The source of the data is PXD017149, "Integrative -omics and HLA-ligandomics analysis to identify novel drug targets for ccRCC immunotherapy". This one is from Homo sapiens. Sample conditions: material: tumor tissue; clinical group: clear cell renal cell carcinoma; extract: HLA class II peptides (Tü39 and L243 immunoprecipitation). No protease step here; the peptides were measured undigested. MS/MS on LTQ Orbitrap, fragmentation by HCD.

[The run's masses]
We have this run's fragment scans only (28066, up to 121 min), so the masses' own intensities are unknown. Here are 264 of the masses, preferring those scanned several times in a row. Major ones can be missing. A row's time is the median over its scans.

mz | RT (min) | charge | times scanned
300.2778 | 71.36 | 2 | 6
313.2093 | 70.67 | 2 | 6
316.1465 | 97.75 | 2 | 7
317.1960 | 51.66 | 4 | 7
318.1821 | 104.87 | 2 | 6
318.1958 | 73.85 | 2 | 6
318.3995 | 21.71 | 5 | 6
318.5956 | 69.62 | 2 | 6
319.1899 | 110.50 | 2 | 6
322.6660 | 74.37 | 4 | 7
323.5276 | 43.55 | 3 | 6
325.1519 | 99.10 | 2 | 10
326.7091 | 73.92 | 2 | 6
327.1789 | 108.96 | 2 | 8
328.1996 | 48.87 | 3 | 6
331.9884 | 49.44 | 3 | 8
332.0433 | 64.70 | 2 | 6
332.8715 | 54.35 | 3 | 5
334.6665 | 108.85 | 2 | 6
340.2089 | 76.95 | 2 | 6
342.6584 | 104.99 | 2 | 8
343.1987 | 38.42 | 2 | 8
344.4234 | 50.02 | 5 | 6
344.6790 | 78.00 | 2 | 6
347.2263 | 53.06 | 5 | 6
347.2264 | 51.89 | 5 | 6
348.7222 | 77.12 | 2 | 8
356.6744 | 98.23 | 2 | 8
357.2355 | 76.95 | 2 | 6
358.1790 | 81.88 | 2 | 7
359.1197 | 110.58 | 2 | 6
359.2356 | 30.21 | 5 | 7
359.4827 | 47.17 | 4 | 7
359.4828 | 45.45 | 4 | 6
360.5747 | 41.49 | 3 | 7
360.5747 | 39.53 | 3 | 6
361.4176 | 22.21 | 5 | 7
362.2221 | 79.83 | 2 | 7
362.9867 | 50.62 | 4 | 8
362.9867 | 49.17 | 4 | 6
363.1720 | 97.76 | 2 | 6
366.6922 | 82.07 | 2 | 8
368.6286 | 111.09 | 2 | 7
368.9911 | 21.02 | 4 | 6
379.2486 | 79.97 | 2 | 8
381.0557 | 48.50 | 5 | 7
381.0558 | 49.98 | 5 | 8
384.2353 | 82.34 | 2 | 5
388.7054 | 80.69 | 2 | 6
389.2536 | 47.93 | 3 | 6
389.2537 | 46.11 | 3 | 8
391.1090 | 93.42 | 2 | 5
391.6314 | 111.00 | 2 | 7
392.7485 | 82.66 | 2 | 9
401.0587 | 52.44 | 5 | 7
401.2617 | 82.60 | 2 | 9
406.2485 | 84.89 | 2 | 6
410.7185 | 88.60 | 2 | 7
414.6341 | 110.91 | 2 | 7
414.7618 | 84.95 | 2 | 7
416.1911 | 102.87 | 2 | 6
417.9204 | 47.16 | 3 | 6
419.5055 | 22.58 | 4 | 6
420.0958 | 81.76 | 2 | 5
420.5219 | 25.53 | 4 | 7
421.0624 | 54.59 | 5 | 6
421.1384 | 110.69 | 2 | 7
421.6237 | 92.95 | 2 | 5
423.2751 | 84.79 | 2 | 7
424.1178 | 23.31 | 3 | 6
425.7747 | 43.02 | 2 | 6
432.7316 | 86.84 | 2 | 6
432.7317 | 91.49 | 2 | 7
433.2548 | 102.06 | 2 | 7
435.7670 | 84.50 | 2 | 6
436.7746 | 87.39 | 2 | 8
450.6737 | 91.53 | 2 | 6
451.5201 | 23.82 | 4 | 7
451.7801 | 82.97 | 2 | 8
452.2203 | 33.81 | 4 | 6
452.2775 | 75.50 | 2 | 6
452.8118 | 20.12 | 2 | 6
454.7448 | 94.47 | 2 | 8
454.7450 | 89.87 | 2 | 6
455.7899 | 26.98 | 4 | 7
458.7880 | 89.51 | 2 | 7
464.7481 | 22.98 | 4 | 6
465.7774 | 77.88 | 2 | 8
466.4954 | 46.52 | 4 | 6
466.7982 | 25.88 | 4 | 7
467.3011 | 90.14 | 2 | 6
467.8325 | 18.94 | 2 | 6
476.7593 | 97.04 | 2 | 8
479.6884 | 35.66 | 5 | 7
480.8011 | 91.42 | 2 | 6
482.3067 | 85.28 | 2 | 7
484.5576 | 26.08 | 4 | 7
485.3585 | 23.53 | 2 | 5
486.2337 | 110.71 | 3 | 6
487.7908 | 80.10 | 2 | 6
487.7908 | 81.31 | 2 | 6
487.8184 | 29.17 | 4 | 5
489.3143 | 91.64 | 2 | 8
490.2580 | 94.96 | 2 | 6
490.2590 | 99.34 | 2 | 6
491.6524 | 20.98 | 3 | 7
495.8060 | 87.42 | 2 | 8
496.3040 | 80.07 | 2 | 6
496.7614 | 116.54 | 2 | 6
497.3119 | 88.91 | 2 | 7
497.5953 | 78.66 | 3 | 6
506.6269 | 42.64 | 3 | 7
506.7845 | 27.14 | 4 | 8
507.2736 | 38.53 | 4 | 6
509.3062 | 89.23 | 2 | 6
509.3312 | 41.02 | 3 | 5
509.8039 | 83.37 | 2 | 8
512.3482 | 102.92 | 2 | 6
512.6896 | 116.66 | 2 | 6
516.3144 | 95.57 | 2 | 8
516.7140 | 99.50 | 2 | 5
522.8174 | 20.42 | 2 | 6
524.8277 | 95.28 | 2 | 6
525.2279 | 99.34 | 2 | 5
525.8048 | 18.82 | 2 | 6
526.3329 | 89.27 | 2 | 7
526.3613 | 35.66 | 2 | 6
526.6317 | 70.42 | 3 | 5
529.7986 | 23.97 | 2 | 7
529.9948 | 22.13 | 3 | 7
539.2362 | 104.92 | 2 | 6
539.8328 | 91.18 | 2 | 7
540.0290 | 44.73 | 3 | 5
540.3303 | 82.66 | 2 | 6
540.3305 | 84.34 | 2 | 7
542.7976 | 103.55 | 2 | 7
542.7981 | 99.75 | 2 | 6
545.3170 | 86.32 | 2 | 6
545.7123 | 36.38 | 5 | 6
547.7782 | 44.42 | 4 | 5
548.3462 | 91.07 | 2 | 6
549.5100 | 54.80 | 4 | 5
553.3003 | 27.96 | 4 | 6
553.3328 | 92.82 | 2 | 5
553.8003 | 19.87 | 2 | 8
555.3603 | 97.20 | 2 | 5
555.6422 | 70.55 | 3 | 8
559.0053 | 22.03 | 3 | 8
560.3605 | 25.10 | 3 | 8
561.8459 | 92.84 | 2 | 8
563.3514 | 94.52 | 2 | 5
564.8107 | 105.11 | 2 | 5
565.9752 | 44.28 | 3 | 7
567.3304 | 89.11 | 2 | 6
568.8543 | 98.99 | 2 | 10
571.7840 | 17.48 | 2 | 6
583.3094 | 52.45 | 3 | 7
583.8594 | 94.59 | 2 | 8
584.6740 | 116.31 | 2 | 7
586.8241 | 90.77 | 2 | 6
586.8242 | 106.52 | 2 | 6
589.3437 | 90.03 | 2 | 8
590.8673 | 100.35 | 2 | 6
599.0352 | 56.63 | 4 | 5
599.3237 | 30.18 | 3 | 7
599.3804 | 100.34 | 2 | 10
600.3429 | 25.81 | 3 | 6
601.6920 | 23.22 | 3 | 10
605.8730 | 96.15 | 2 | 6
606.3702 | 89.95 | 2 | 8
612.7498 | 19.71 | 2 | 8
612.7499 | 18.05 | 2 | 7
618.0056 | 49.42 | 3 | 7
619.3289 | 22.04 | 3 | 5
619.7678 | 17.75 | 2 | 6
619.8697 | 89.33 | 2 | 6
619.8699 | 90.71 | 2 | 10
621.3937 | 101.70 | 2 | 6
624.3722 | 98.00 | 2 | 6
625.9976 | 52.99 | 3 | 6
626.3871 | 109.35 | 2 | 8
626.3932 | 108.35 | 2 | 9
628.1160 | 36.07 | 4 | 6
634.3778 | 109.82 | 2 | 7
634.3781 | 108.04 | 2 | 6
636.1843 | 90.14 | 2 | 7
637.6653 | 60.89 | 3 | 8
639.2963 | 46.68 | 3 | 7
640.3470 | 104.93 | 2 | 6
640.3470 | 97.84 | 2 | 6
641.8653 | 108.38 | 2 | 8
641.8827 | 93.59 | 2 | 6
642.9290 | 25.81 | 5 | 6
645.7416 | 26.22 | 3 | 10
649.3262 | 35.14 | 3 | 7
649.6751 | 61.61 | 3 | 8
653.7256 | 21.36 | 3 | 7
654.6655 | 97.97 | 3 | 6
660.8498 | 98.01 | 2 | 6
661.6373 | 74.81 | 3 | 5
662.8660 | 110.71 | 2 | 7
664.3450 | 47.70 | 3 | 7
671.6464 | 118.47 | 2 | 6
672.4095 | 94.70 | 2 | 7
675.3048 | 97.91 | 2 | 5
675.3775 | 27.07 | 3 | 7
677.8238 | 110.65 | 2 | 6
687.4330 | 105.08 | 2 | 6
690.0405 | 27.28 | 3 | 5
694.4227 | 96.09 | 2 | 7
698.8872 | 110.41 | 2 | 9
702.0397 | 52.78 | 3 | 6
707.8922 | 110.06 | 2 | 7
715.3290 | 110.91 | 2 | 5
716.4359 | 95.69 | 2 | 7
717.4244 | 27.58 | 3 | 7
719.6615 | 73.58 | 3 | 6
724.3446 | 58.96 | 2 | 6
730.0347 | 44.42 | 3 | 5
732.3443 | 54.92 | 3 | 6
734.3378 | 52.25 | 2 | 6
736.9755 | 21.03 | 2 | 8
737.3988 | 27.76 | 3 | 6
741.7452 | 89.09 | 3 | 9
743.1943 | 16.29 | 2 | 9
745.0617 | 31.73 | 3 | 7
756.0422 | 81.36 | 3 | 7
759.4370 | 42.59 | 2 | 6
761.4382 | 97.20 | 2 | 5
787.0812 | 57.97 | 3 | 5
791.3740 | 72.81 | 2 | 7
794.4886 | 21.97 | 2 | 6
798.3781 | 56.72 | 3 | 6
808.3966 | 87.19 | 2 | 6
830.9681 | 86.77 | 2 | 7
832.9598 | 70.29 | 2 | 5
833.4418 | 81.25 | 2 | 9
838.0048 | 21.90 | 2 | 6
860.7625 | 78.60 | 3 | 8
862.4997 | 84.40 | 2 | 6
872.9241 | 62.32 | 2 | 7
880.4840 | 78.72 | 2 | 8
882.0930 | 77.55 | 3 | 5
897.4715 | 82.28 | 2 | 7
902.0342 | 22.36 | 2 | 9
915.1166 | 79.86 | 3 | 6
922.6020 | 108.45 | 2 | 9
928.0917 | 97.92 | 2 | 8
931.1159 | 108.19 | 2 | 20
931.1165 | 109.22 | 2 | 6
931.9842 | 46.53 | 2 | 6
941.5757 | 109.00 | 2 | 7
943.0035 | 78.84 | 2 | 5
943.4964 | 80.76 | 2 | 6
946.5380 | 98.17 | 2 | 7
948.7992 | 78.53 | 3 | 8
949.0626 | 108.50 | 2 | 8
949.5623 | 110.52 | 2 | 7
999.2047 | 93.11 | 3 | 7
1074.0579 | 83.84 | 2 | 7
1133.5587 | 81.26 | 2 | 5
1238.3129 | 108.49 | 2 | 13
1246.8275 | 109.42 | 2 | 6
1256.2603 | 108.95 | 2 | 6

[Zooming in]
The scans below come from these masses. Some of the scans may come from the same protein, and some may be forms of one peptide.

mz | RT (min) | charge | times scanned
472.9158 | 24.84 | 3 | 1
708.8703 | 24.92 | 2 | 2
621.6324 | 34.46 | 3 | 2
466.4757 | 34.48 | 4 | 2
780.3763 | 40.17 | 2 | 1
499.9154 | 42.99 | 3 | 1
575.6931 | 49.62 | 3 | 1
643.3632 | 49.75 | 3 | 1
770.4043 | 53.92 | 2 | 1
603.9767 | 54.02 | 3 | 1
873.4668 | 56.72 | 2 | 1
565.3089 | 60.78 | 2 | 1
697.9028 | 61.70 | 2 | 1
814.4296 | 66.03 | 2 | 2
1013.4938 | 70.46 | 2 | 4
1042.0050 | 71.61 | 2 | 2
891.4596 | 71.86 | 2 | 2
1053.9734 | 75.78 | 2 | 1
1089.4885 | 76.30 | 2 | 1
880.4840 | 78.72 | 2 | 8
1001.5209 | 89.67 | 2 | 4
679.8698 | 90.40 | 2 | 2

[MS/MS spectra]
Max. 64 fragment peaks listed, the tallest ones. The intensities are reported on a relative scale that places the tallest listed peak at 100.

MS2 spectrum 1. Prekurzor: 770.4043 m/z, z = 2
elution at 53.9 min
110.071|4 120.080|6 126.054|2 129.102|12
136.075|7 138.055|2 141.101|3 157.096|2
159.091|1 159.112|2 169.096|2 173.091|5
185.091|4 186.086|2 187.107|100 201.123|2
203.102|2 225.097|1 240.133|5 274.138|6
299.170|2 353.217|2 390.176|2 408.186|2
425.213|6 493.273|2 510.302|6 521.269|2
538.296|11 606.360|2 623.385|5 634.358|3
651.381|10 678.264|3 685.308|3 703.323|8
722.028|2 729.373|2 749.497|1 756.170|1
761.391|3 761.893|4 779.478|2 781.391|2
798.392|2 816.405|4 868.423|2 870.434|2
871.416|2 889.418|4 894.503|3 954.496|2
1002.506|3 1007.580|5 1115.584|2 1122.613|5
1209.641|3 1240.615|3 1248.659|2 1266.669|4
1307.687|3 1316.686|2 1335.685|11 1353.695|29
Interpretation: [Gln->pyro-Glu]-QKGQIIKDIDSGSPA (prob. 99%)
From: Na(+)/H(+) exchange regulatory cofactor NHE-RF3 (PDZK1, Q5T2W1)
Identified fragments:
m/z 157.096: internal SP-CO
m/z 169.096: y_2-H2O
m/z 185.091: internal SP
m/z 186.086: internal GQ
m/z 187.107: y_2
m/z 240.133: b_2
m/z 274.138: y_3
m/z 299.170: internal GQI
m/z 408.186: b_4-NH3
m/z 425.213: b_4
m/z 510.302: a_5
m/z 521.269: b_5-NH3
m/z 538.296: b_5
m/z 623.385: a_6
m/z 634.358: b_6-NH3
m/z 651.381: b_6
m/z 761.391: precursor-H2O(2+)
m/z 761.893: precursor-NH3(2+)
m/z 779.478: b_7
m/z 871.416: y_9-H2O
m/z 889.418: y_9
m/z 894.503: b_8
m/z 1002.506: y_10
m/z 1007.580: b_9
m/z 1115.584: y_11
m/z 1122.613: b_10
m/z 1209.641: b_11
m/z 1248.659: b_12-H2O
m/z 1266.669: b_12
m/z 1335.685: b_13-H2O
m/z 1353.695: b_13

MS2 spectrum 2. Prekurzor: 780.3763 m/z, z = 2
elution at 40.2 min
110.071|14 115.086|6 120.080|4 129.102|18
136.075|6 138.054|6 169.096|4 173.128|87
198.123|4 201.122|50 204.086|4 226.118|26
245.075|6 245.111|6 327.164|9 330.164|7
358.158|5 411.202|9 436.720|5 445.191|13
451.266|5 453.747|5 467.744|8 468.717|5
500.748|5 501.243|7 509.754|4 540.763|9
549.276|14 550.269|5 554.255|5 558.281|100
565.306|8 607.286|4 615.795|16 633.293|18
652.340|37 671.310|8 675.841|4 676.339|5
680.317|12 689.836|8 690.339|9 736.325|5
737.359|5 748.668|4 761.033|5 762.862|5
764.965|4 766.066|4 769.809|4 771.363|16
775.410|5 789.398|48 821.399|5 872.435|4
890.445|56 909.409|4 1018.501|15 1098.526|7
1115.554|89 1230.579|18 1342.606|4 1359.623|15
Interpretation: SLEDPQTHSNRIY (prob. 99%)
From: Heat shock protein HSP 90-beta (HSP90AB1, P08238)
Identified fragments:
m/z 110.071: H immonium
m/z 136.075: Y immonium
m/z 173.128: a_2
m/z 198.123: internal PQ-CO
m/z 201.122: b_2
m/z 226.118: internal PQ
m/z 245.075: internal ED
m/z 327.164: internal PQT
m/z 330.164: b_3
m/z 358.158: internal LED
m/z 436.720: y_7-H2O(2+)
m/z 445.191: b_4
m/z 451.266: y_3
m/z 500.748: y_8-H2O(2+)
m/z 501.243: y_8-NH3(2+)
m/z 509.754: y_8(2+)
m/z 549.276: y_9-H2O(2+)
m/z 558.281: y_9(2+)
m/z 565.306: y_4
m/z 607.286: y_10-NH3(2+)
m/z 615.795: y_10(2+)
m/z 633.293: b_11(2+)
m/z 652.340: y_5
m/z 671.310: y_11-H2O(2+)
m/z 680.317: y_11(2+)
m/z 689.836: b_12(2+)
m/z 690.339: b_12(2+) M+1
m/z 789.398: y_6
m/z 872.435: y_7-H2O
m/z 890.445: y_7
m/z 1018.501: y_8
m/z 1098.526: y_9-NH3
m/z 1115.554: y_9
m/z 1230.579: y_10
m/z 1342.606: y_11-NH3
m/z 1359.623: y_11

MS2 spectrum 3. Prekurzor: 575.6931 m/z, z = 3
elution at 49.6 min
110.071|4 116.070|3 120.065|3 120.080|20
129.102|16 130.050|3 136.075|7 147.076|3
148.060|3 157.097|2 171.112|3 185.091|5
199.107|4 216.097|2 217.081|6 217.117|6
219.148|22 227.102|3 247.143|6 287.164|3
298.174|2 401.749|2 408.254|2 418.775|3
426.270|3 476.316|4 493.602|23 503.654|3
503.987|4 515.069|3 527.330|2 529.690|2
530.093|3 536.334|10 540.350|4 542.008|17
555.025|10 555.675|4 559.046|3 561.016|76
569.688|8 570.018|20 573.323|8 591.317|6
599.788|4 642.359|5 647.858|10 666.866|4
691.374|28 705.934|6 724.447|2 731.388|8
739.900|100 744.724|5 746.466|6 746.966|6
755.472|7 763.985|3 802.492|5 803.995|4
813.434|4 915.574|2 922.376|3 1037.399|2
Interpretation: TPVIRLRFKRLQPT (prob. 90%)
From: Growth arrest-specific protein 6 (GAS6, Q14393)
Identified fragments:
m/z 120.065: y_1
m/z 120.080: F immonium
m/z 171.112: a_2
m/z 199.107: b_2
m/z 217.117: y_2
m/z 298.174: b_3
m/z 418.775: b_7(2+)
m/z 542.008: y_13(3+)
m/z 569.688: precursor-H2O(3+)
m/z 570.018: precursor-NH3(3+)
m/z 705.934: y_11-NH3(2+)
m/z 724.447: y_6-H2O
m/z 746.466: b_12-NH3(2+)
m/z 746.966: b_12-NH3(2+) M+1
m/z 755.472: y_12-NH3(2+)
m/z 763.985: y_12(2+)
m/z 803.995: y_13-NH3(2+)

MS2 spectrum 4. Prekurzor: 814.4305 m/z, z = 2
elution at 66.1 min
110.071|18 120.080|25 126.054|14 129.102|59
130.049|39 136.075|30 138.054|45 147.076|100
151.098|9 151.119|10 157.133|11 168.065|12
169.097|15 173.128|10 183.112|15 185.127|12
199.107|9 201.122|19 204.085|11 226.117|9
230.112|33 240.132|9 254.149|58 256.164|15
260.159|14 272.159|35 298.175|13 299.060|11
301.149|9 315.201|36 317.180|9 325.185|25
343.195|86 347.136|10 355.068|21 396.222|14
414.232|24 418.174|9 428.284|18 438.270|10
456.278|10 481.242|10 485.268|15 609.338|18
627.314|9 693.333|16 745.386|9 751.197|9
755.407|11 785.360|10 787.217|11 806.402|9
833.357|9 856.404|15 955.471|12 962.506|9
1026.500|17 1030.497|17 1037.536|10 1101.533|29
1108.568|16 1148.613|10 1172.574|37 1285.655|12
Interpretation: LSAAIAAM[Oxidation]QKFYGLQ (prob. 99%)
From: Matrix metalloproteinase-14 (MMP14, P50281)
Identified fragments:
m/z 120.080: F immonium
m/z 130.049: y_1-NH3
m/z 136.075: Y immonium
m/z 147.076: y_1
m/z 157.133: internal AI-CO
m/z 173.128: a_2
m/z 183.112: b_2-H2O
m/z 185.127: internal AI
m/z 201.122: b_2
m/z 230.112: internal SAA
m/z 254.149: b_3-H2O
m/z 256.164: internal AAI
m/z 260.159: y_2
m/z 272.159: b_3
m/z 315.201: a_4
m/z 317.180: y_3
m/z 325.185: b_4-H2O
m/z 343.195: b_4
m/z 347.136: internal AM[Oxidation]Q
m/z 418.174: internal AAM[Oxidation]Q
m/z 428.284: a_5
m/z 438.270: b_5-H2O
m/z 456.278: b_5
m/z 481.242: internal FYGL
m/z 627.314: y_5
m/z 745.386: b_8
m/z 755.407: y_6
m/z 1030.497: y_8
m/z 1037.536: y_9-CH4SO
m/z 1101.533: y_9
m/z 1108.568: y_10-CH4SO
m/z 1148.613: b_11
m/z 1172.574: y_10
m/z 1285.655: y_11

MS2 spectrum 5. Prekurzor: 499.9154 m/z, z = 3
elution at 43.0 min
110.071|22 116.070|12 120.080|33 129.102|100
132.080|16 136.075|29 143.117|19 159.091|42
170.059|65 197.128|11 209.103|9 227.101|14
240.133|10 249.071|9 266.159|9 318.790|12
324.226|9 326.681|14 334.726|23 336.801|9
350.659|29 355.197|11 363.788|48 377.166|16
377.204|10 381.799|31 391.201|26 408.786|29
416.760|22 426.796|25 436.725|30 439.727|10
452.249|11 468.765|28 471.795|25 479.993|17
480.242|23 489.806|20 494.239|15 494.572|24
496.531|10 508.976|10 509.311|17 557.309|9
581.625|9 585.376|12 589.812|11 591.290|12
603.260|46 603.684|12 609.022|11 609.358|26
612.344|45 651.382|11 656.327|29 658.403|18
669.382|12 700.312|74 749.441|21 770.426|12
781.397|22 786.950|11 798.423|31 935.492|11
Interpretation: WGARVVEPPEKDD (prob. 99%)
From: Proline-rich acidic protein 1 (PRAP1, Q96NZ9)
Identified fragments:
m/z 159.091: W immonium
m/z 249.071: y_2
m/z 326.681: b_6-NH3(2+)
m/z 350.659: y_6(2+)
m/z 355.197: internal PEK
m/z 377.166: y_3
m/z 391.201: b_7-NH3(2+)
m/z 439.727: b_8-NH3(2+)
m/z 452.249: internal PPEK
m/z 494.239: precursor-NH3(3+)
m/z 494.572: precursor-NH3(3+) M+1
m/z 603.260: y_5
m/z 656.327: y_12(2+)
m/z 669.382: b_6
m/z 700.312: y_6
m/z 770.426: a_7
m/z 781.397: b_7-NH3
m/z 798.423: b_7

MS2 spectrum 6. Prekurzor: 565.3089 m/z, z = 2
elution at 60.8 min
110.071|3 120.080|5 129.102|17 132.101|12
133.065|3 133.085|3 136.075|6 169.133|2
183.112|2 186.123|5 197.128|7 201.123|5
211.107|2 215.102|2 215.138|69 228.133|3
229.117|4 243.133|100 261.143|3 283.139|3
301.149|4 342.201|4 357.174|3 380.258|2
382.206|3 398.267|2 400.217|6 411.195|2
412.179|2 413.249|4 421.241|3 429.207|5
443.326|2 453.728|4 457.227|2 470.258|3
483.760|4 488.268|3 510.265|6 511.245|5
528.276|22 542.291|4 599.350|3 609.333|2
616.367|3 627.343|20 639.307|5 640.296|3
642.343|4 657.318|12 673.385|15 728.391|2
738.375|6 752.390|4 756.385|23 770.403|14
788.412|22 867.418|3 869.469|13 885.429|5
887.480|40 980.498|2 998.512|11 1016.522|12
Interpretation: IEVDGKQVEL (prob. 90%)
Identified fragments:
m/z 132.101: y_1
m/z 186.123: internal GK
m/z 201.123: internal EV-CO
m/z 211.107: internal EV-H2O
m/z 215.102: internal VD
m/z 215.138: a_2
m/z 228.133: internal QV
m/z 229.117: internal EV
m/z 243.133: b_2
m/z 261.143: y_2
m/z 301.149: internal DGK
m/z 342.201: b_3
m/z 357.174: internal QVE
m/z 400.217: internal VDGK
m/z 413.249: internal GKQV
m/z 429.207: internal DGKQ
m/z 457.227: b_4
m/z 470.258: y_4-H2O
m/z 488.268: y_4
m/z 616.367: y_5
m/z 642.343: b_6
m/z 673.385: y_6
m/z 752.390: b_7-H2O
m/z 770.403: b_7
m/z 788.412: y_7
m/z 869.469: b_8
m/z 887.480: y_8
m/z 980.498: b_9-H2O
m/z 998.512: b_9
m/z 1016.522: y_9

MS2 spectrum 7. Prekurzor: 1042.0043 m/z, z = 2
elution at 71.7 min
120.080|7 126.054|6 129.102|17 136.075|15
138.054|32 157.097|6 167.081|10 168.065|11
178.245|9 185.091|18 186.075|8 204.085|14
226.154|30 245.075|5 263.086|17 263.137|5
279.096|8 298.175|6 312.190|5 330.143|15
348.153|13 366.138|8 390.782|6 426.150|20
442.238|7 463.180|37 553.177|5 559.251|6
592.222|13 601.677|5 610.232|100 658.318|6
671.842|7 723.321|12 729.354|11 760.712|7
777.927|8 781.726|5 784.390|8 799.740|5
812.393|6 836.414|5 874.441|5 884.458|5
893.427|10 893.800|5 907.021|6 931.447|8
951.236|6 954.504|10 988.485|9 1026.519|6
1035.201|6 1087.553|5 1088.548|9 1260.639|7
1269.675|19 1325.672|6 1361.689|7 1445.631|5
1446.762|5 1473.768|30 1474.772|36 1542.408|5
Interpretation: GFPKPPSYNVATTLPSYDE (prob. 90%)
From: NEDD4 family-interacting protein 1 (NDFIP1, Q9BT67)
Identified fragments:
m/z 120.080: F immonium
m/z 136.075: Y immonium
m/z 245.075: y_2-H2O
m/z 263.086: y_2
m/z 298.175: internal LPS
m/z 312.190: internal TLP
m/z 330.143: internal PSY-H2O
m/z 348.153: internal PSY
m/z 426.150: y_3
m/z 463.180: internal PSYD
m/z 559.251: internal PPSYN
m/z 592.222: y_5-H2O
m/z 610.232: y_5
m/z 658.318: internal PPSYNV
m/z 671.842: b_13-H2O(2+)
m/z 723.321: y_6
m/z 874.441: b_8
m/z 931.447: y_17-NH3(2+)
m/z 988.485: b_9
m/z 1087.553: b_10
m/z 1473.768: b_14
m/z 1474.772: b_14 M+1

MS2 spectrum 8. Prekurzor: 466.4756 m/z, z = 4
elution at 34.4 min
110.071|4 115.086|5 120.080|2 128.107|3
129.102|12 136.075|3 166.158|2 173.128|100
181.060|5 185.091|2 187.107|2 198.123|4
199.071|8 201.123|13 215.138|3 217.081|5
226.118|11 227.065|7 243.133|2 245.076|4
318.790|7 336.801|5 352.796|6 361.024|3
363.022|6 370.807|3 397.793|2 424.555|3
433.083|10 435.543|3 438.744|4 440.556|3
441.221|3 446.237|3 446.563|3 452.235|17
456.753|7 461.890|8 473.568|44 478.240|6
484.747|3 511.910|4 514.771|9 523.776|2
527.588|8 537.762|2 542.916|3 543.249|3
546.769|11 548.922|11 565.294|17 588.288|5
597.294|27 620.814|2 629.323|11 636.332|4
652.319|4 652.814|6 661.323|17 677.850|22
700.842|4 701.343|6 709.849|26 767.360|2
Relative to scan 2, the neutral mass is about 303.14 Da heavier. Recurring here: scan 2's b_2. Moved by the same mass, divided by the ion's charge: scan 2's y_8(2+) to 661.323 (y_10(2+) here), y_9(2+) to 709.849 (y_11(2+) here), y_10(2+) to 767.360 (y_12(2+) here).
Interpretation: SLEDPQTHSNRIYRM[Oxidation] (prob. 99%)
From: Heat shock protein HSP 90-beta (HSP90AB1, P08238)
Identified fragments:
m/z 110.071: H immonium
m/z 136.075: Y immonium
m/z 173.128: a_2
m/z 198.123: internal PQ-CO
m/z 201.123: b_2
m/z 215.138: internal LE-CO
m/z 217.081: internal ED-CO
m/z 226.118: internal PQ
m/z 227.065: internal ED-H2O
m/z 243.133: internal LE
m/z 245.076: internal ED
m/z 441.221: y_10(3+)
m/z 473.568: y_11(3+)
m/z 478.240: y_7(2+)
m/z 511.910: y_12(3+)
m/z 514.771: y_8-CH4SO(2+)
m/z 537.762: y_8-H2O(2+)
m/z 546.769: y_8(2+)
m/z 565.294: y_9-CH4SO(2+)
m/z 588.288: y_9-H2O(2+)
m/z 597.294: y_9(2+)
m/z 629.323: y_10-CH4SO(2+)
m/z 652.319: y_10-H2O(2+)
m/z 652.814: y_10-NH3(2+)
m/z 661.323: y_10(2+)
m/z 677.850: y_11-CH4SO(2+)
m/z 700.842: y_11-H2O(2+)
m/z 701.343: y_11-H2O(2+) M+1
m/z 709.849: y_11(2+)
m/z 767.360: y_12(2+)

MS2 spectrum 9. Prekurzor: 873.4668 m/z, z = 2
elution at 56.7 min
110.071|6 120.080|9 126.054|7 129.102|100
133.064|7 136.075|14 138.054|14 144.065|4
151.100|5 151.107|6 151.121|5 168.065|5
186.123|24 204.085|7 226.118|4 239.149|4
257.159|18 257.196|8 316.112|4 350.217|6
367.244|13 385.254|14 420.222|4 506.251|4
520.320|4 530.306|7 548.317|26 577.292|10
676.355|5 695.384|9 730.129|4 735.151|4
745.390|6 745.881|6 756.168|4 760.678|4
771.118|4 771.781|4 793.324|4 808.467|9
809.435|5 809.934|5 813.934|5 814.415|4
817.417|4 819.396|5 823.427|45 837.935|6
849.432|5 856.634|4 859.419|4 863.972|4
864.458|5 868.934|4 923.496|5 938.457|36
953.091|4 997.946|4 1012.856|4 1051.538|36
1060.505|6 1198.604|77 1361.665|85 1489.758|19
Interpretation: AGKKYFIDFVARETT (prob. 99%)
From: Kininogen-1 (KNG1, P01042)
Identified fragments:
m/z 120.080: F immonium
m/z 136.075: Y immonium
m/z 186.123: internal GK
m/z 239.149: b_3-H2O
m/z 257.159: b_3
m/z 257.196: internal KK
m/z 367.244: b_4-H2O
m/z 385.254: b_4
m/z 506.251: y_4
m/z 520.320: a_5
m/z 530.306: b_5-H2O
m/z 548.317: b_5
m/z 577.292: y_5
m/z 676.355: y_6
m/z 695.384: b_6
m/z 745.390: y_12(2+)
m/z 808.467: b_7
m/z 809.435: y_13(2+)
m/z 809.934: y_13(2+) M+1
m/z 813.934: b_14(2+)
m/z 823.427: y_7
m/z 837.935: y_14(2+)
m/z 864.458: precursor-H2O(2+)
m/z 923.496: b_8
m/z 938.457: y_8
m/z 1051.538: y_9
m/z 1198.604: y_10
m/z 1361.665: y_11
m/z 1489.758: y_12

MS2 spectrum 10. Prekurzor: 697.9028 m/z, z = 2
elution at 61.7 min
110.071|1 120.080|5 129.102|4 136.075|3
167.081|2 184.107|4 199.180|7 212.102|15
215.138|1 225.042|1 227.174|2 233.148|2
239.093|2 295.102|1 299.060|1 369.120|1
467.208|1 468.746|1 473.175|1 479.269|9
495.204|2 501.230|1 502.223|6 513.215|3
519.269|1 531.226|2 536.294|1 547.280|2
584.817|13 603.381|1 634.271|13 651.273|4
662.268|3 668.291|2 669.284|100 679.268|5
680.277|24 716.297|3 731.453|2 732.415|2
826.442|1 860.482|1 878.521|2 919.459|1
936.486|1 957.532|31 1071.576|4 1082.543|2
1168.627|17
Interpretation: IIPNPQERTLTL (prob. 99%)
From: Heat shock protein HSP 90-beta (HSP90AB1, P08238)
Identified fragments:
m/z 199.180: a_2
m/z 215.138: y_2-H2O
m/z 227.174: b_2
m/z 233.148: y_2
m/z 479.269: y_8(2+)
m/z 536.294: y_9(2+)
m/z 584.817: y_10(2+)
m/z 603.381: y_5
m/z 732.415: y_6
m/z 860.482: y_7
m/z 957.532: y_8
m/z 1071.576: y_9
m/z 1168.627: y_10

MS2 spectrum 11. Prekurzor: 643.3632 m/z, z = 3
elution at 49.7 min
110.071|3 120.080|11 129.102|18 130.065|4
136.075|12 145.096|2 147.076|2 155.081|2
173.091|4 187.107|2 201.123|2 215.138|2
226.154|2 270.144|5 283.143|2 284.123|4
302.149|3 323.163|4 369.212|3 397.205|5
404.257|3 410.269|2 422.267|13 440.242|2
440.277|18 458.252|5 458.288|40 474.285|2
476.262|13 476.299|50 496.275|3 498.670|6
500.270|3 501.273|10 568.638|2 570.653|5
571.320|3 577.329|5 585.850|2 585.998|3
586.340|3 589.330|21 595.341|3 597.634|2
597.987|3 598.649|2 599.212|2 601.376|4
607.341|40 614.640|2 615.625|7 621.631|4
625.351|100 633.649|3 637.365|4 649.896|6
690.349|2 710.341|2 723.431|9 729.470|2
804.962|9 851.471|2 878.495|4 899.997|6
Interpretation: ATFYFKIDNVKKARVQ (prob. 99%)
From: Kininogen-1 (KNG1, P01042)
Identified fragments:
m/z 120.080: F immonium
m/z 136.075: Y immonium
m/z 145.096: a_2
m/z 147.076: y_1
m/z 155.081: b_2-H2O
m/z 173.091: b_2
m/z 302.149: b_3-H2O
m/z 585.850: y_10(2+)
m/z 585.998: y_14(3+)
m/z 601.376: y_5
m/z 649.896: y_11(2+)
m/z 723.431: y_12(2+)
m/z 729.470: y_6
m/z 804.962: y_13(2+)
m/z 878.495: y_14(2+)

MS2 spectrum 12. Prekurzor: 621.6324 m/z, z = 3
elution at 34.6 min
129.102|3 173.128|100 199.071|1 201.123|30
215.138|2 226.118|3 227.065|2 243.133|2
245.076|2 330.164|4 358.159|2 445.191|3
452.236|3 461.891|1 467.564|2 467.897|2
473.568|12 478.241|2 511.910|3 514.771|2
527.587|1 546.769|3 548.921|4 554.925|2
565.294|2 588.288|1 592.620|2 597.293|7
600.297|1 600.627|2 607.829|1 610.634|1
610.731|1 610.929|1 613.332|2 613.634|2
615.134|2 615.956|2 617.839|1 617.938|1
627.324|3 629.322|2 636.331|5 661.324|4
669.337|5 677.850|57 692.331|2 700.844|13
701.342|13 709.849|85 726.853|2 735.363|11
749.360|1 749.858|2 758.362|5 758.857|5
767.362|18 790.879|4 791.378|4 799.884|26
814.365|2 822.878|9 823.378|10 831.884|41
The same neutral mass as scan 8, at another charge and at about the same time. Recurring here: that scan's b_2, y_7(2+), y_8(2+), y_9(2+), y_10(2+), y_11(2+), y_12(2+) and y_12(3+).
Interpretation: SLEDPQTHSNRIYRM[Oxidation] (prob. 99%)
From: Heat shock protein HSP 90-beta (HSP90AB1, P08238)
Identified fragments:
m/z 173.128: a_2
m/z 201.123: b_2
m/z 215.138: internal LE-CO
m/z 226.118: internal PQ
m/z 227.065: internal ED-H2O
m/z 243.133: internal LE
m/z 245.076: internal ED
m/z 330.164: b_3
m/z 358.159: internal LED
m/z 445.191: b_4
m/z 478.241: y_7(2+)
m/z 511.910: y_12(3+)
m/z 514.771: y_8-CH4SO(2+)
m/z 546.769: y_8(2+)
m/z 554.925: y_13(3+)
m/z 565.294: y_9-CH4SO(2+)
m/z 588.288: y_9-H2O(2+)
m/z 592.620: y_14(3+)
m/z 597.293: y_9(2+)
m/z 600.297: precursor-CH4SO(3+)
m/z 600.627: precursor-CH4SO(3+) M+1
m/z 615.956: precursor-NH3(3+)
m/z 629.322: y_10-CH4SO(2+)
m/z 661.324: y_10(2+)
m/z 677.850: y_11-CH4SO(2+)
m/z 700.844: y_11-H2O(2+)
m/z 701.342: y_11-NH3(2+)
m/z 709.849: y_11(2+)
m/z 735.363: y_12-CH4SO(2+)
m/z 758.362: y_12-H2O(2+)
m/z 758.857: y_12-H2O(2+) M+1
m/z 767.362: y_12(2+)
m/z 799.884: y_13-CH4SO(2+)
m/z 822.878: y_13-H2O(2+)
m/z 823.378: y_13-NH3(2+)
m/z 831.884: y_13(2+)

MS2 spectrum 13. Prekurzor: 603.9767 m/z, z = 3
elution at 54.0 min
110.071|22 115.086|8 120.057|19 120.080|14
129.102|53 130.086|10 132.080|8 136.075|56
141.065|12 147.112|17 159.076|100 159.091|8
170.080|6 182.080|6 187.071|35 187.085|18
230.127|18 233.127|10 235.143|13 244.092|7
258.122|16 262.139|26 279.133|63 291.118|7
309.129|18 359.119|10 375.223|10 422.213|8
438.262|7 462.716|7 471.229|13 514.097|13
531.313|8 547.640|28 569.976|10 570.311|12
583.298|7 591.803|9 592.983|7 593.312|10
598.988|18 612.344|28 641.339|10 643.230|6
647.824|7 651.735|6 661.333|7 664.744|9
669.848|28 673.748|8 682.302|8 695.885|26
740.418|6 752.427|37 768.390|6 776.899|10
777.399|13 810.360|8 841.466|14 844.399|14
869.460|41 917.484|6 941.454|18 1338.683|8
Interpretation: AWGARVVEPPEKDDQL (prob. 90%)
From: Proline-rich acidic protein 1 (PRAP1, Q96NZ9)
Identified fragments:
m/z 159.091: W immonium
m/z 230.127: a_2
m/z 258.122: b_2
m/z 462.716: y_8-NH3(2+)
m/z 471.229: y_8(2+)
m/z 740.418: b_7
m/z 768.390: y_14-NH3(2+)
m/z 776.899: y_14(2+)
m/z 777.399: y_14(2+) M+1
m/z 841.466: a_8
m/z 844.399: y_7
m/z 869.460: b_8
m/z 941.454: y_8

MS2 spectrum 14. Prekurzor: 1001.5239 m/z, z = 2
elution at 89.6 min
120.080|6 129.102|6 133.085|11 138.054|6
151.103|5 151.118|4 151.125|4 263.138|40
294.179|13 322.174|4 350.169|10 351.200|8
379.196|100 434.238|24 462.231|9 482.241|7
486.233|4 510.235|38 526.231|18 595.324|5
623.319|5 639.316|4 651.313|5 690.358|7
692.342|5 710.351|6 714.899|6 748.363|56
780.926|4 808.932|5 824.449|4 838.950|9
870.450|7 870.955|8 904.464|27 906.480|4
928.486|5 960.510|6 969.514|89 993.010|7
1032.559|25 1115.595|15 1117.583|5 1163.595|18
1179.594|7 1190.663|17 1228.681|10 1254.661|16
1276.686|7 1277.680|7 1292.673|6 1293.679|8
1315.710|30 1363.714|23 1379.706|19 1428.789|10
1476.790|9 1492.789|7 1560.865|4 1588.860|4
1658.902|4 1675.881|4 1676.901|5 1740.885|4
Interpretation: [Gln->pyro-Glu]-QPLGMISLM[Oxidation]KRPPGFSPF (prob. 90%)
From: Kininogen-1 (KNG1, P01042)
Identified fragments:
m/z 120.080: F immonium
m/z 263.138: y_2
m/z 294.179: a_3
m/z 322.174: b_3
m/z 350.169: y_3
m/z 351.200: a_4
m/z 379.196: b_4
m/z 482.241: a_5
m/z 486.233: internal PPGFS
m/z 510.235: b_5
m/z 595.324: a_6
m/z 623.319: b_6
m/z 651.313: y_6
m/z 690.358: y_12(2+)
m/z 692.342: b_7-H2O
m/z 710.351: b_7
m/z 748.363: y_7
m/z 870.450: b_16(2+)
m/z 870.955: b_16(2+) M+1
m/z 904.464: y_8
m/z 969.514: precursor-CH4SO(2+)
m/z 1032.559: y_9
m/z 1115.595: y_10-CH4SO
m/z 1179.594: y_10
m/z 1190.663: b_11-CH4SO
m/z 1228.681: y_11-CH4SO
m/z 1254.661: b_11
m/z 1292.673: y_11
m/z 1293.679: y_11 M+1
m/z 1315.710: y_12-CH4SO
m/z 1379.706: y_12
m/z 1428.789: y_13-CH4SO
m/z 1492.789: y_13
m/z 1588.860: b_15-CH4SO
m/z 1675.881: b_16-CH4SO

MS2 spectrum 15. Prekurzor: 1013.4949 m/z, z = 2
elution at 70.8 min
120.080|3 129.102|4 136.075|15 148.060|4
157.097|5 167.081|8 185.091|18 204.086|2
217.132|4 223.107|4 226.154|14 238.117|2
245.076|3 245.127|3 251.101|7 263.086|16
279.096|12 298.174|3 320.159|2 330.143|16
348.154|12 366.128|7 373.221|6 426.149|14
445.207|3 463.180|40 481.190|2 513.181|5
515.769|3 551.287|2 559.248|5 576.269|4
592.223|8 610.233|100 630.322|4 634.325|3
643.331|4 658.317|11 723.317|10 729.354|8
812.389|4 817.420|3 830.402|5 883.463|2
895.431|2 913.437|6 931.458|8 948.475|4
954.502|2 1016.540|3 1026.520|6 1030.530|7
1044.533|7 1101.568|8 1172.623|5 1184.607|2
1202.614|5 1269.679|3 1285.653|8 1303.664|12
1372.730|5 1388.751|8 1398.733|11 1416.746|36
Compared with scan 7, this peptide measures about 57.02 Da lighter. Shared peaks include that scan's y_2, y_3, y_5 and y_6. Shifted by that mass: scan 7's b_8 to 817.420 (b_7 here), b_9 to 931.458 (b_8 here), b_10 to 1030.530 (b_9 here), b_14 to 1416.746 (b_13 here).
Interpretation: FPKPPSYNVATTLPSYDE (prob. 99%)
From: NEDD4 family-interacting protein 1 (NDFIP1, Q9BT67)
Identified fragments:
m/z 120.080: F immonium
m/z 136.075: Y immonium
m/z 148.060: y_1
m/z 157.097: internal PS-CO
m/z 167.081: internal PS-H2O
m/z 185.091: internal PS
m/z 217.132: a_2
m/z 223.107: internal SY-CO
m/z 226.154: internal PK
m/z 245.076: y_2-H2O
m/z 245.127: b_2
m/z 251.101: internal SY
m/z 263.086: y_2
m/z 279.096: internal YD
m/z 298.174: internal LPS
m/z 330.143: internal PSY-H2O
m/z 348.154: internal PSY
m/z 366.128: internal SYD
m/z 373.221: b_3
m/z 426.149: y_3
m/z 445.207: internal PPSY
m/z 463.180: internal PSYD
m/z 513.181: y_4
m/z 515.769: b_9(2+)
m/z 551.287: b_10(2+)
m/z 559.248: internal PPSYN
m/z 592.223: y_5-H2O
m/z 610.233: y_5
m/z 643.331: b_12-H2O(2+)
m/z 658.317: internal PPSYNV
m/z 723.317: y_6
m/z 817.420: b_7
m/z 931.458: b_8
m/z 1030.530: b_9
m/z 1101.568: b_10
m/z 1184.607: b_11-H2O
m/z 1202.614: b_11
m/z 1285.653: b_12-H2O
m/z 1303.664: b_12
m/z 1388.751: a_13
m/z 1398.733: b_13-H2O
m/z 1416.746: b_13

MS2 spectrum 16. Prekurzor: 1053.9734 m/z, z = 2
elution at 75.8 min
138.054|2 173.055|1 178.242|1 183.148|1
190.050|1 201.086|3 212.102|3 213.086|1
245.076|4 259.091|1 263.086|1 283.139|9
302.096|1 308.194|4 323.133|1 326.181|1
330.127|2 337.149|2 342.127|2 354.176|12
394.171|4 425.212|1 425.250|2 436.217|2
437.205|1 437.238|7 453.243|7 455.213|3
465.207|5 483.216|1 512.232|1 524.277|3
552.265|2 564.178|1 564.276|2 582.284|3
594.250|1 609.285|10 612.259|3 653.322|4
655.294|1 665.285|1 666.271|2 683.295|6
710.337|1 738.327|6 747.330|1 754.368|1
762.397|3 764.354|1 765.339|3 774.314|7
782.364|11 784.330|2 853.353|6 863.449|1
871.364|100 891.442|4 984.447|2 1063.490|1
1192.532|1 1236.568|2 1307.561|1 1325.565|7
Interpretation: AEEPNAAVPDEIPPLEGDED (prob. 99%)
From: Heat shock protein HSP 90-beta (HSP90AB1, P08238)
Identified fragments:
m/z 173.055: internal GD
m/z 201.086: b_2
m/z 212.102: internal PN
m/z 213.086: internal PD
m/z 245.076: y_2-H2O
m/z 259.091: internal EE
m/z 263.086: y_2
m/z 283.139: internal PNA
m/z 302.096: internal EGD
m/z 308.194: internal IPP
m/z 330.127: b_3
m/z 342.127: internal PDE
m/z 354.176: internal PNAA
m/z 437.238: internal EIPP
m/z 453.243: internal PNAAV
m/z 455.213: internal PDEI
m/z 512.232: internal PLEGD
m/z 552.265: internal PDEIP
m/z 564.178: y_5
m/z 594.250: b_6-H2O
m/z 609.285: internal PPLEGD
m/z 612.259: b_6
m/z 665.285: b_7-H2O
m/z 666.271: b_7-NH3
m/z 683.295: b_7
m/z 754.368: a_8
m/z 764.354: b_8-H2O
m/z 765.339: b_8-NH3
m/z 774.314: y_7
m/z 782.364: b_8
m/z 853.353: y_8-H2O
m/z 871.364: y_8
m/z 984.447: y_9
m/z 1236.568: b_12
m/z 1307.561: y_12-H2O
m/z 1325.565: y_12

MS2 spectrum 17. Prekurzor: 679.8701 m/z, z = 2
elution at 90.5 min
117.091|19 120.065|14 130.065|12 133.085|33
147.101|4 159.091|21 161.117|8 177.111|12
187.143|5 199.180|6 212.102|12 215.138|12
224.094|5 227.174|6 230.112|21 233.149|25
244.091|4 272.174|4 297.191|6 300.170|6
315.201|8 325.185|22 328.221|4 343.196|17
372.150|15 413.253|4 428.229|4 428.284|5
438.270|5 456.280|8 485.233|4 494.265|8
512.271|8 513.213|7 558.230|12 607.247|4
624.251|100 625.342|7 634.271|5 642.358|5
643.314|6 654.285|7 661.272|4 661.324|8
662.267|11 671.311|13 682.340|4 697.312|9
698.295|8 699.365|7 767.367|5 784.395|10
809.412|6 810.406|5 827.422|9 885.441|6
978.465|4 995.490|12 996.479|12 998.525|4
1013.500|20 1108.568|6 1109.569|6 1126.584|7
Interpretation: GATLINEQWLLT (prob. 99%)
From: Haptoglobin (HP, P00738) (or a close relative)
Identified fragments:
m/z 120.065: y_1
m/z 159.091: W immonium
m/z 212.102: b_3-H2O
m/z 215.138: y_2-H2O
m/z 230.112: b_3
m/z 233.149: y_2
m/z 315.201: a_4
m/z 325.185: b_4-H2O
m/z 328.221: y_3-H2O
m/z 343.196: b_4
m/z 372.150: internal NEQ
m/z 413.253: internal WLL
m/z 428.229: internal QWL
m/z 428.284: a_5
m/z 438.270: b_5-H2O
m/z 456.280: b_5
m/z 485.233: internal INEQ
m/z 558.230: internal NEQW
m/z 642.358: y_5-H2O
m/z 682.340: b_7-NH3
m/z 699.365: b_7
m/z 809.412: b_8-H2O
m/z 827.422: b_8
m/z 885.441: y_7-H2O
m/z 995.490: b_9-H2O
m/z 996.479: b_9-NH3
m/z 998.525: y_8-H2O
m/z 1013.500: b_9
m/z 1108.568: b_10-H2O
m/z 1109.569: b_10-H2O M+1
m/z 1126.584: b_10

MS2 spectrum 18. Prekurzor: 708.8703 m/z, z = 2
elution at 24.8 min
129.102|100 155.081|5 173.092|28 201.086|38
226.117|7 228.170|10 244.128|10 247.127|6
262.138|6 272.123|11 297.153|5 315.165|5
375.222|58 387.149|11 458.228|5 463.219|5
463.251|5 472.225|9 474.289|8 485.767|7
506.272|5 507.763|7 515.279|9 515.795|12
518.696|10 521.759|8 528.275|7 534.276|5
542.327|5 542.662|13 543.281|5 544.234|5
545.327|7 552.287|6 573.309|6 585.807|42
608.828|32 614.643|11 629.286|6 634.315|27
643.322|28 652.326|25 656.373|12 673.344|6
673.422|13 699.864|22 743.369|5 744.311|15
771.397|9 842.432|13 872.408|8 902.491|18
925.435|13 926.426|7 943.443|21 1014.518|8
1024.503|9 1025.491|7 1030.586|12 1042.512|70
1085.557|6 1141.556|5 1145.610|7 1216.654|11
Interpretation: AEADKNDKAVKDL (prob. 99%)
From: Heat shock protein HSP 90-beta (HSP90AB1, P08238) (or a close relative)
Identified fragments:
m/z 173.092: a_2
m/z 201.086: b_2
m/z 228.170: internal VK
m/z 244.128: a_3
m/z 247.127: y_2
m/z 272.123: b_3
m/z 315.165: internal ADK
m/z 375.222: y_3
m/z 387.149: b_4
m/z 463.219: b_9-H2O(2+)
m/z 472.225: b_9(2+)
m/z 474.289: y_4
m/z 515.795: y_9(2+)
m/z 521.759: b_10(2+)
m/z 545.327: y_5
m/z 573.309: y_10(2+)
m/z 585.807: b_11(2+)
m/z 608.828: y_11(2+)
m/z 629.286: b_6
m/z 634.315: b_12-H2O(2+)
m/z 643.322: b_12(2+)
m/z 673.344: y_12(2+)
m/z 673.422: y_6
m/z 699.864: precursor-H2O(2+)
m/z 744.311: b_7
m/z 872.408: b_8
m/z 902.491: y_8
m/z 925.435: b_9-H2O
m/z 943.443: b_9
m/z 1014.518: a_10
m/z 1024.503: b_10-H2O
m/z 1025.491: b_10-NH3
m/z 1030.586: y_9
m/z 1042.512: b_10
m/z 1145.610: y_10
m/z 1216.654: y_11

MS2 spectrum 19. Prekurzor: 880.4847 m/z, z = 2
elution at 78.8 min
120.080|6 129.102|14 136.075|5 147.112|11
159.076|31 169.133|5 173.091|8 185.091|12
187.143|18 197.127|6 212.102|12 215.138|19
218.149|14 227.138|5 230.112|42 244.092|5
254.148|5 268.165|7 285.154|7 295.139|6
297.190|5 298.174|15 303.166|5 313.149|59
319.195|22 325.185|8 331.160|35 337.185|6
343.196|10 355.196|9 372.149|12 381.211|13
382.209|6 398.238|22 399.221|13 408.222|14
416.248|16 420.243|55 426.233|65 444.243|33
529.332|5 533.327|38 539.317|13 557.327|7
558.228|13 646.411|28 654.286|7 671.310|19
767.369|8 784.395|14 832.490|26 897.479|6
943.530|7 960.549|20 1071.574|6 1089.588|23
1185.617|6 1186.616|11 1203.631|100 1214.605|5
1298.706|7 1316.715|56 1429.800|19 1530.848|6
Interpretation: TGATLINEQWLLTTAK (prob. 99%)
From: Haptoglobin (HP, P00738) (or a close relative)
Identified fragments:
m/z 129.102: y_1-H2O
m/z 147.112: y_1
m/z 159.076: b_2
m/z 173.091: internal AT
m/z 187.143: internal TL-CO
m/z 197.127: internal TL-H2O
m/z 212.102: b_3-H2O
m/z 215.138: internal TL
m/z 218.149: y_2
m/z 230.112: b_3
m/z 244.092: internal NE
m/z 303.166: a_4
m/z 313.149: b_4-H2O
m/z 319.195: y_3
m/z 331.160: b_4
m/z 343.196: internal GATL
m/z 372.149: internal NEQ
m/z 416.248: a_5
m/z 420.243: y_4
m/z 426.233: b_5-H2O
m/z 444.243: b_5
m/z 529.332: a_6
m/z 533.327: y_5
m/z 539.317: b_6-H2O
m/z 557.327: b_6
m/z 558.228: internal NEQW
m/z 646.411: y_6
m/z 832.490: y_7
m/z 960.549: y_8
m/z 1071.574: y_9-H2O
m/z 1089.588: y_9
m/z 1185.617: y_10-H2O
m/z 1186.616: y_10-NH3
m/z 1203.631: y_10
m/z 1298.706: y_11-H2O
m/z 1316.715: y_11
m/z 1429.800: y_12
m/z 1530.848: y_13

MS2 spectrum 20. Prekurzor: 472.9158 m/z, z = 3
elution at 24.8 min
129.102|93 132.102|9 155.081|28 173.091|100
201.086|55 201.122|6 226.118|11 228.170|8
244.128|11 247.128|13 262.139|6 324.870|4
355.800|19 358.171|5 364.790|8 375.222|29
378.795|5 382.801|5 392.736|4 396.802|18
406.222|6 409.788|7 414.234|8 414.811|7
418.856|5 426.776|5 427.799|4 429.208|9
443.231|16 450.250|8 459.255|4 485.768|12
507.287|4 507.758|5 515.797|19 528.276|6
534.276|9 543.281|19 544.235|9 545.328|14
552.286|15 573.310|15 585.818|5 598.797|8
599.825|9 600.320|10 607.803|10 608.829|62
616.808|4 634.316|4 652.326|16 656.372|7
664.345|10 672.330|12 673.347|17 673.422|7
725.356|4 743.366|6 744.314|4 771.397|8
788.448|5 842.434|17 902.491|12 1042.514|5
Same neutral mass as scan 18, in a different charge state and at about the same time. Shared peaks include scan 18's y_3, y_5, y_6, y_8, y_9(2+), y_10(2+), y_11(2+) and y_12(2+).
Interpretation: AEADKNDKAVKDL (prob. 99%)
From: Heat shock protein HSP 90-beta (HSP90AB1, P08238) (or a close relative)
Identified fragments:
m/z 132.102: y_1
m/z 173.091: a_2
m/z 201.086: b_2
m/z 228.170: internal VK
m/z 244.128: a_3
m/z 247.128: y_2
m/z 358.171: internal DKN
m/z 375.222: y_3
m/z 406.222: y_11(3+)
m/z 414.234: internal DKAV
m/z 429.208: internal ADKN
m/z 443.231: y_8-NH3(2+)
m/z 507.287: y_9-NH3(2+)
m/z 515.797: y_9(2+)
m/z 545.328: y_5
m/z 573.310: y_10(2+)
m/z 599.825: y_11-H2O(2+)
m/z 600.320: y_11-NH3(2+)
m/z 608.829: y_11(2+)
m/z 634.316: b_12-H2O(2+)
m/z 664.345: y_12-H2O(2+)
m/z 673.347: y_12(2+)
m/z 673.422: y_6
m/z 744.314: b_7
m/z 788.448: y_7
m/z 902.491: y_8
m/z 1042.514: b_10

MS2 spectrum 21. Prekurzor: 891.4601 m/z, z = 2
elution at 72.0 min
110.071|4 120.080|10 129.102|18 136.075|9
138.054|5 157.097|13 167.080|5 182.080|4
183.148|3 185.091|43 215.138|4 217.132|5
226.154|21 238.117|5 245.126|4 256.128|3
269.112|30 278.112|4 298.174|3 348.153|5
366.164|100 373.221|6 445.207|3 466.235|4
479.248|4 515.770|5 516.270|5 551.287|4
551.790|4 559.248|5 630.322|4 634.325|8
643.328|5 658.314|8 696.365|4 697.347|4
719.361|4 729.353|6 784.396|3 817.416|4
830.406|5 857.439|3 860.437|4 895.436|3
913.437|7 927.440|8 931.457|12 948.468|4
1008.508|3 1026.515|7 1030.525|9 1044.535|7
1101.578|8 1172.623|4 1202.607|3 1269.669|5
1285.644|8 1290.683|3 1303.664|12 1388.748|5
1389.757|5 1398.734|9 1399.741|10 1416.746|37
Against scan 15, the neutral mass is about 244.07 Da lighter. Shared peaks include that scan's b_8, b_9, b_9(2+), b_10, b_10(2+), b_11, b_12 and b_13. Shifted by that mass: scan 15's y_3 to 182.080 (y_1 here), y_4 to 269.112 (y_2 here), y_5 to 366.164 (y_3 here), y_6 to 479.248 (y_4 here).
Interpretation: FPKPPSYNVATTLPSY (prob. 99%)
From: NEDD4 family-interacting protein 1 (NDFIP1, Q9BT67)
Identified fragments:
m/z 120.080: F immonium
m/z 136.075: Y immonium
m/z 157.097: internal PS-CO
m/z 167.080: internal PS-H2O
m/z 182.080: y_1
m/z 185.091: internal PS
m/z 215.138: internal TL
m/z 217.132: a_2
m/z 226.154: internal PK
m/z 245.126: b_2
m/z 269.112: y_2
m/z 278.112: internal YN
m/z 298.174: internal LPS
m/z 348.153: y_3-H2O
m/z 366.164: y_3
m/z 373.221: b_3
m/z 445.207: internal PPSY
m/z 466.235: b_8(2+)
m/z 479.248: y_4
m/z 515.770: b_9(2+)
m/z 516.270: b_9(2+) M+1
m/z 551.287: b_10(2+)
m/z 551.790: b_10(2+) M+1
m/z 559.248: internal PPSYN
m/z 643.328: b_12-H2O(2+)
m/z 658.314: internal PPSYNV
m/z 817.416: b_7
m/z 931.457: b_8
m/z 948.468: y_9-NH3
m/z 1030.525: b_9
m/z 1101.578: b_10
m/z 1202.607: b_11
m/z 1285.644: b_12-H2O
m/z 1303.664: b_12
m/z 1388.748: a_13
m/z 1389.757: a_13 M+1
m/z 1398.734: b_13-H2O
m/z 1399.741: b_13-H2O M+1
m/z 1416.746: b_13

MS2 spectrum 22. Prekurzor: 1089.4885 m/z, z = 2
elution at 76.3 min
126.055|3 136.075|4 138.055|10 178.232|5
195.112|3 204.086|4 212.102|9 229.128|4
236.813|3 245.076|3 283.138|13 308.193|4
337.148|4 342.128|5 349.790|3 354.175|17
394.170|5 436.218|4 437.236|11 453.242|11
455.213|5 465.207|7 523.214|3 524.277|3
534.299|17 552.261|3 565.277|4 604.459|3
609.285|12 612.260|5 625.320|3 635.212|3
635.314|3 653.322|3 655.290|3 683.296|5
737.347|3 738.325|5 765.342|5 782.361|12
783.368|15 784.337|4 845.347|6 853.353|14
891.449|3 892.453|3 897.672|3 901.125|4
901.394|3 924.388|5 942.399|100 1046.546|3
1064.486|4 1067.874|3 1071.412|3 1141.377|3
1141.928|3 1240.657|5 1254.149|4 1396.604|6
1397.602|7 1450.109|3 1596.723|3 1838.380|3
Compared with scan 16, the neutral mass is about 71.03 Da heavier. Shared peaks include that scan's b_6, b_7 and b_8. Shifted by that mass: that scan's y_5 to 635.212 (y_6 here), y_7 to 845.347 (y_8 here), y_8 to 942.399 (y_9 here), y_12 to 1396.604 (y_13 here).
Interpretation: AEEPNAAVPDEIPPLEGDEDA (prob. 90%)
From: Heat shock protein HSP 90-beta (HSP90AB1, P08238)
Identified fragments:
m/z 283.138: internal PNA
m/z 308.193: internal IPP
m/z 342.128: internal PDE
m/z 354.175: internal PNAA
m/z 437.236: internal EIPP
m/z 453.242: internal PNAAV
m/z 455.213: internal PDEI
m/z 523.214: b_5-H2O
m/z 552.261: internal PDEIP
m/z 609.285: internal PPLEGD
m/z 612.260: b_6
m/z 635.212: y_6
m/z 683.296: b_7
m/z 765.342: b_8-NH3
m/z 782.361: b_8
m/z 845.347: y_8
m/z 924.388: y_9-H2O
m/z 942.399: y_9
m/z 1396.604: y_13
m/z 1397.602: y_13 M+1

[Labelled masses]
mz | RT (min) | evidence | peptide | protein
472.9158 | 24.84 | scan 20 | AEADKNDKAVKDL | HSP90AB1 (or a close relative)
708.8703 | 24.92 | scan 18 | AEADKNDKAVKDL | HSP90AB1 (or a close relative)
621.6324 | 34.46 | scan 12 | SLEDPQTHSNRIYRM[Oxidation] | HSP90AB1
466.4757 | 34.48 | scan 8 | SLEDPQTHSNRIYRM[Oxidation] | HSP90AB1
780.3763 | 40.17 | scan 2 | SLEDPQTHSNRIY | HSP90AB1
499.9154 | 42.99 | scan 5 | WGARVVEPPEKDD | PRAP1
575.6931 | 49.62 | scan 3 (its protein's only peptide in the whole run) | TPVIRLRFKRLQPT | GAS6 (rests on one peptide)
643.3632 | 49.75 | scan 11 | ATFYFKIDNVKKARVQ | KNG1
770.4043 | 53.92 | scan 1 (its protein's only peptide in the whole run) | [Gln->pyro-Glu]-QKGQIIKDIDSGSPA | PDZK1 (rests on one peptide)
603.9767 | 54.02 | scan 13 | AWGARVVEPPEKDDQL | PRAP1
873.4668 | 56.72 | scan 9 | AGKKYFIDFVARETT | KNG1
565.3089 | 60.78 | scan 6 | IEVDGKQVEL | -
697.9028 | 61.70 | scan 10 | IIPNPQERTLTL | HSP90AB1
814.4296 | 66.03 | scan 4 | LSAAIAAM[Oxidation]QKFYGLQ | MMP14
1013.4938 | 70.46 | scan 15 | FPKPPSYNVATTLPSYDE | NDFIP1
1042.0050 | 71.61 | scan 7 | GFPKPPSYNVATTLPSYDE | NDFIP1
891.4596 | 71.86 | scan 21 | FPKPPSYNVATTLPSY | NDFIP1
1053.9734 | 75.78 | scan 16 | AEEPNAAVPDEIPPLEGDED | HSP90AB1
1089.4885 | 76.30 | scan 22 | AEEPNAAVPDEIPPLEGDEDA | HSP90AB1
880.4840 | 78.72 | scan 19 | TGATLINEQWLLTTAK | HP (or a close relative)
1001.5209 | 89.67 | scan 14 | [Gln->pyro-Glu]-QPLGMISLM[Oxidation]KRPPGFSPF | KNG1
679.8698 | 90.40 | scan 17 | GATLINEQWLLT | HP (or a close relative)

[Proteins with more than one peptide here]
- Scans 2, 8, 10, 12, 16, 18, 20 and 22: 6 peptides of Heat shock protein HSP 90-beta (HSP90AB1, P08238). These scans cover residues 75-86, 642-654, 669-683 and 697-717 of its 724 residues. 1 of the peptides could also come from a close relative.
- Scans 5 and 13: 2 peptides of Proline-rich acidic protein 1 (PRAP1, Q96NZ9). These scans cover residues 44-59 of its 151 residues.
- Scans 7, 15 and 21: 3 peptides of NEDD4 family-interacting protein 1 (NDFIP1, Q9BT67). These scans cover residues 60-78 of its 221 residues.
- Scans 9, 11 and 14: 3 peptides of Kininogen-1 (KNG1, P01042). These scans cover residues 295-310, 313-327 and 371-388 of its 644 residues.
- Scans 17 and 19: 2 peptides of Haptoglobin (HP, P00738). These scans cover residues 187-202 of its 406 residues. Each could also come from a close relative.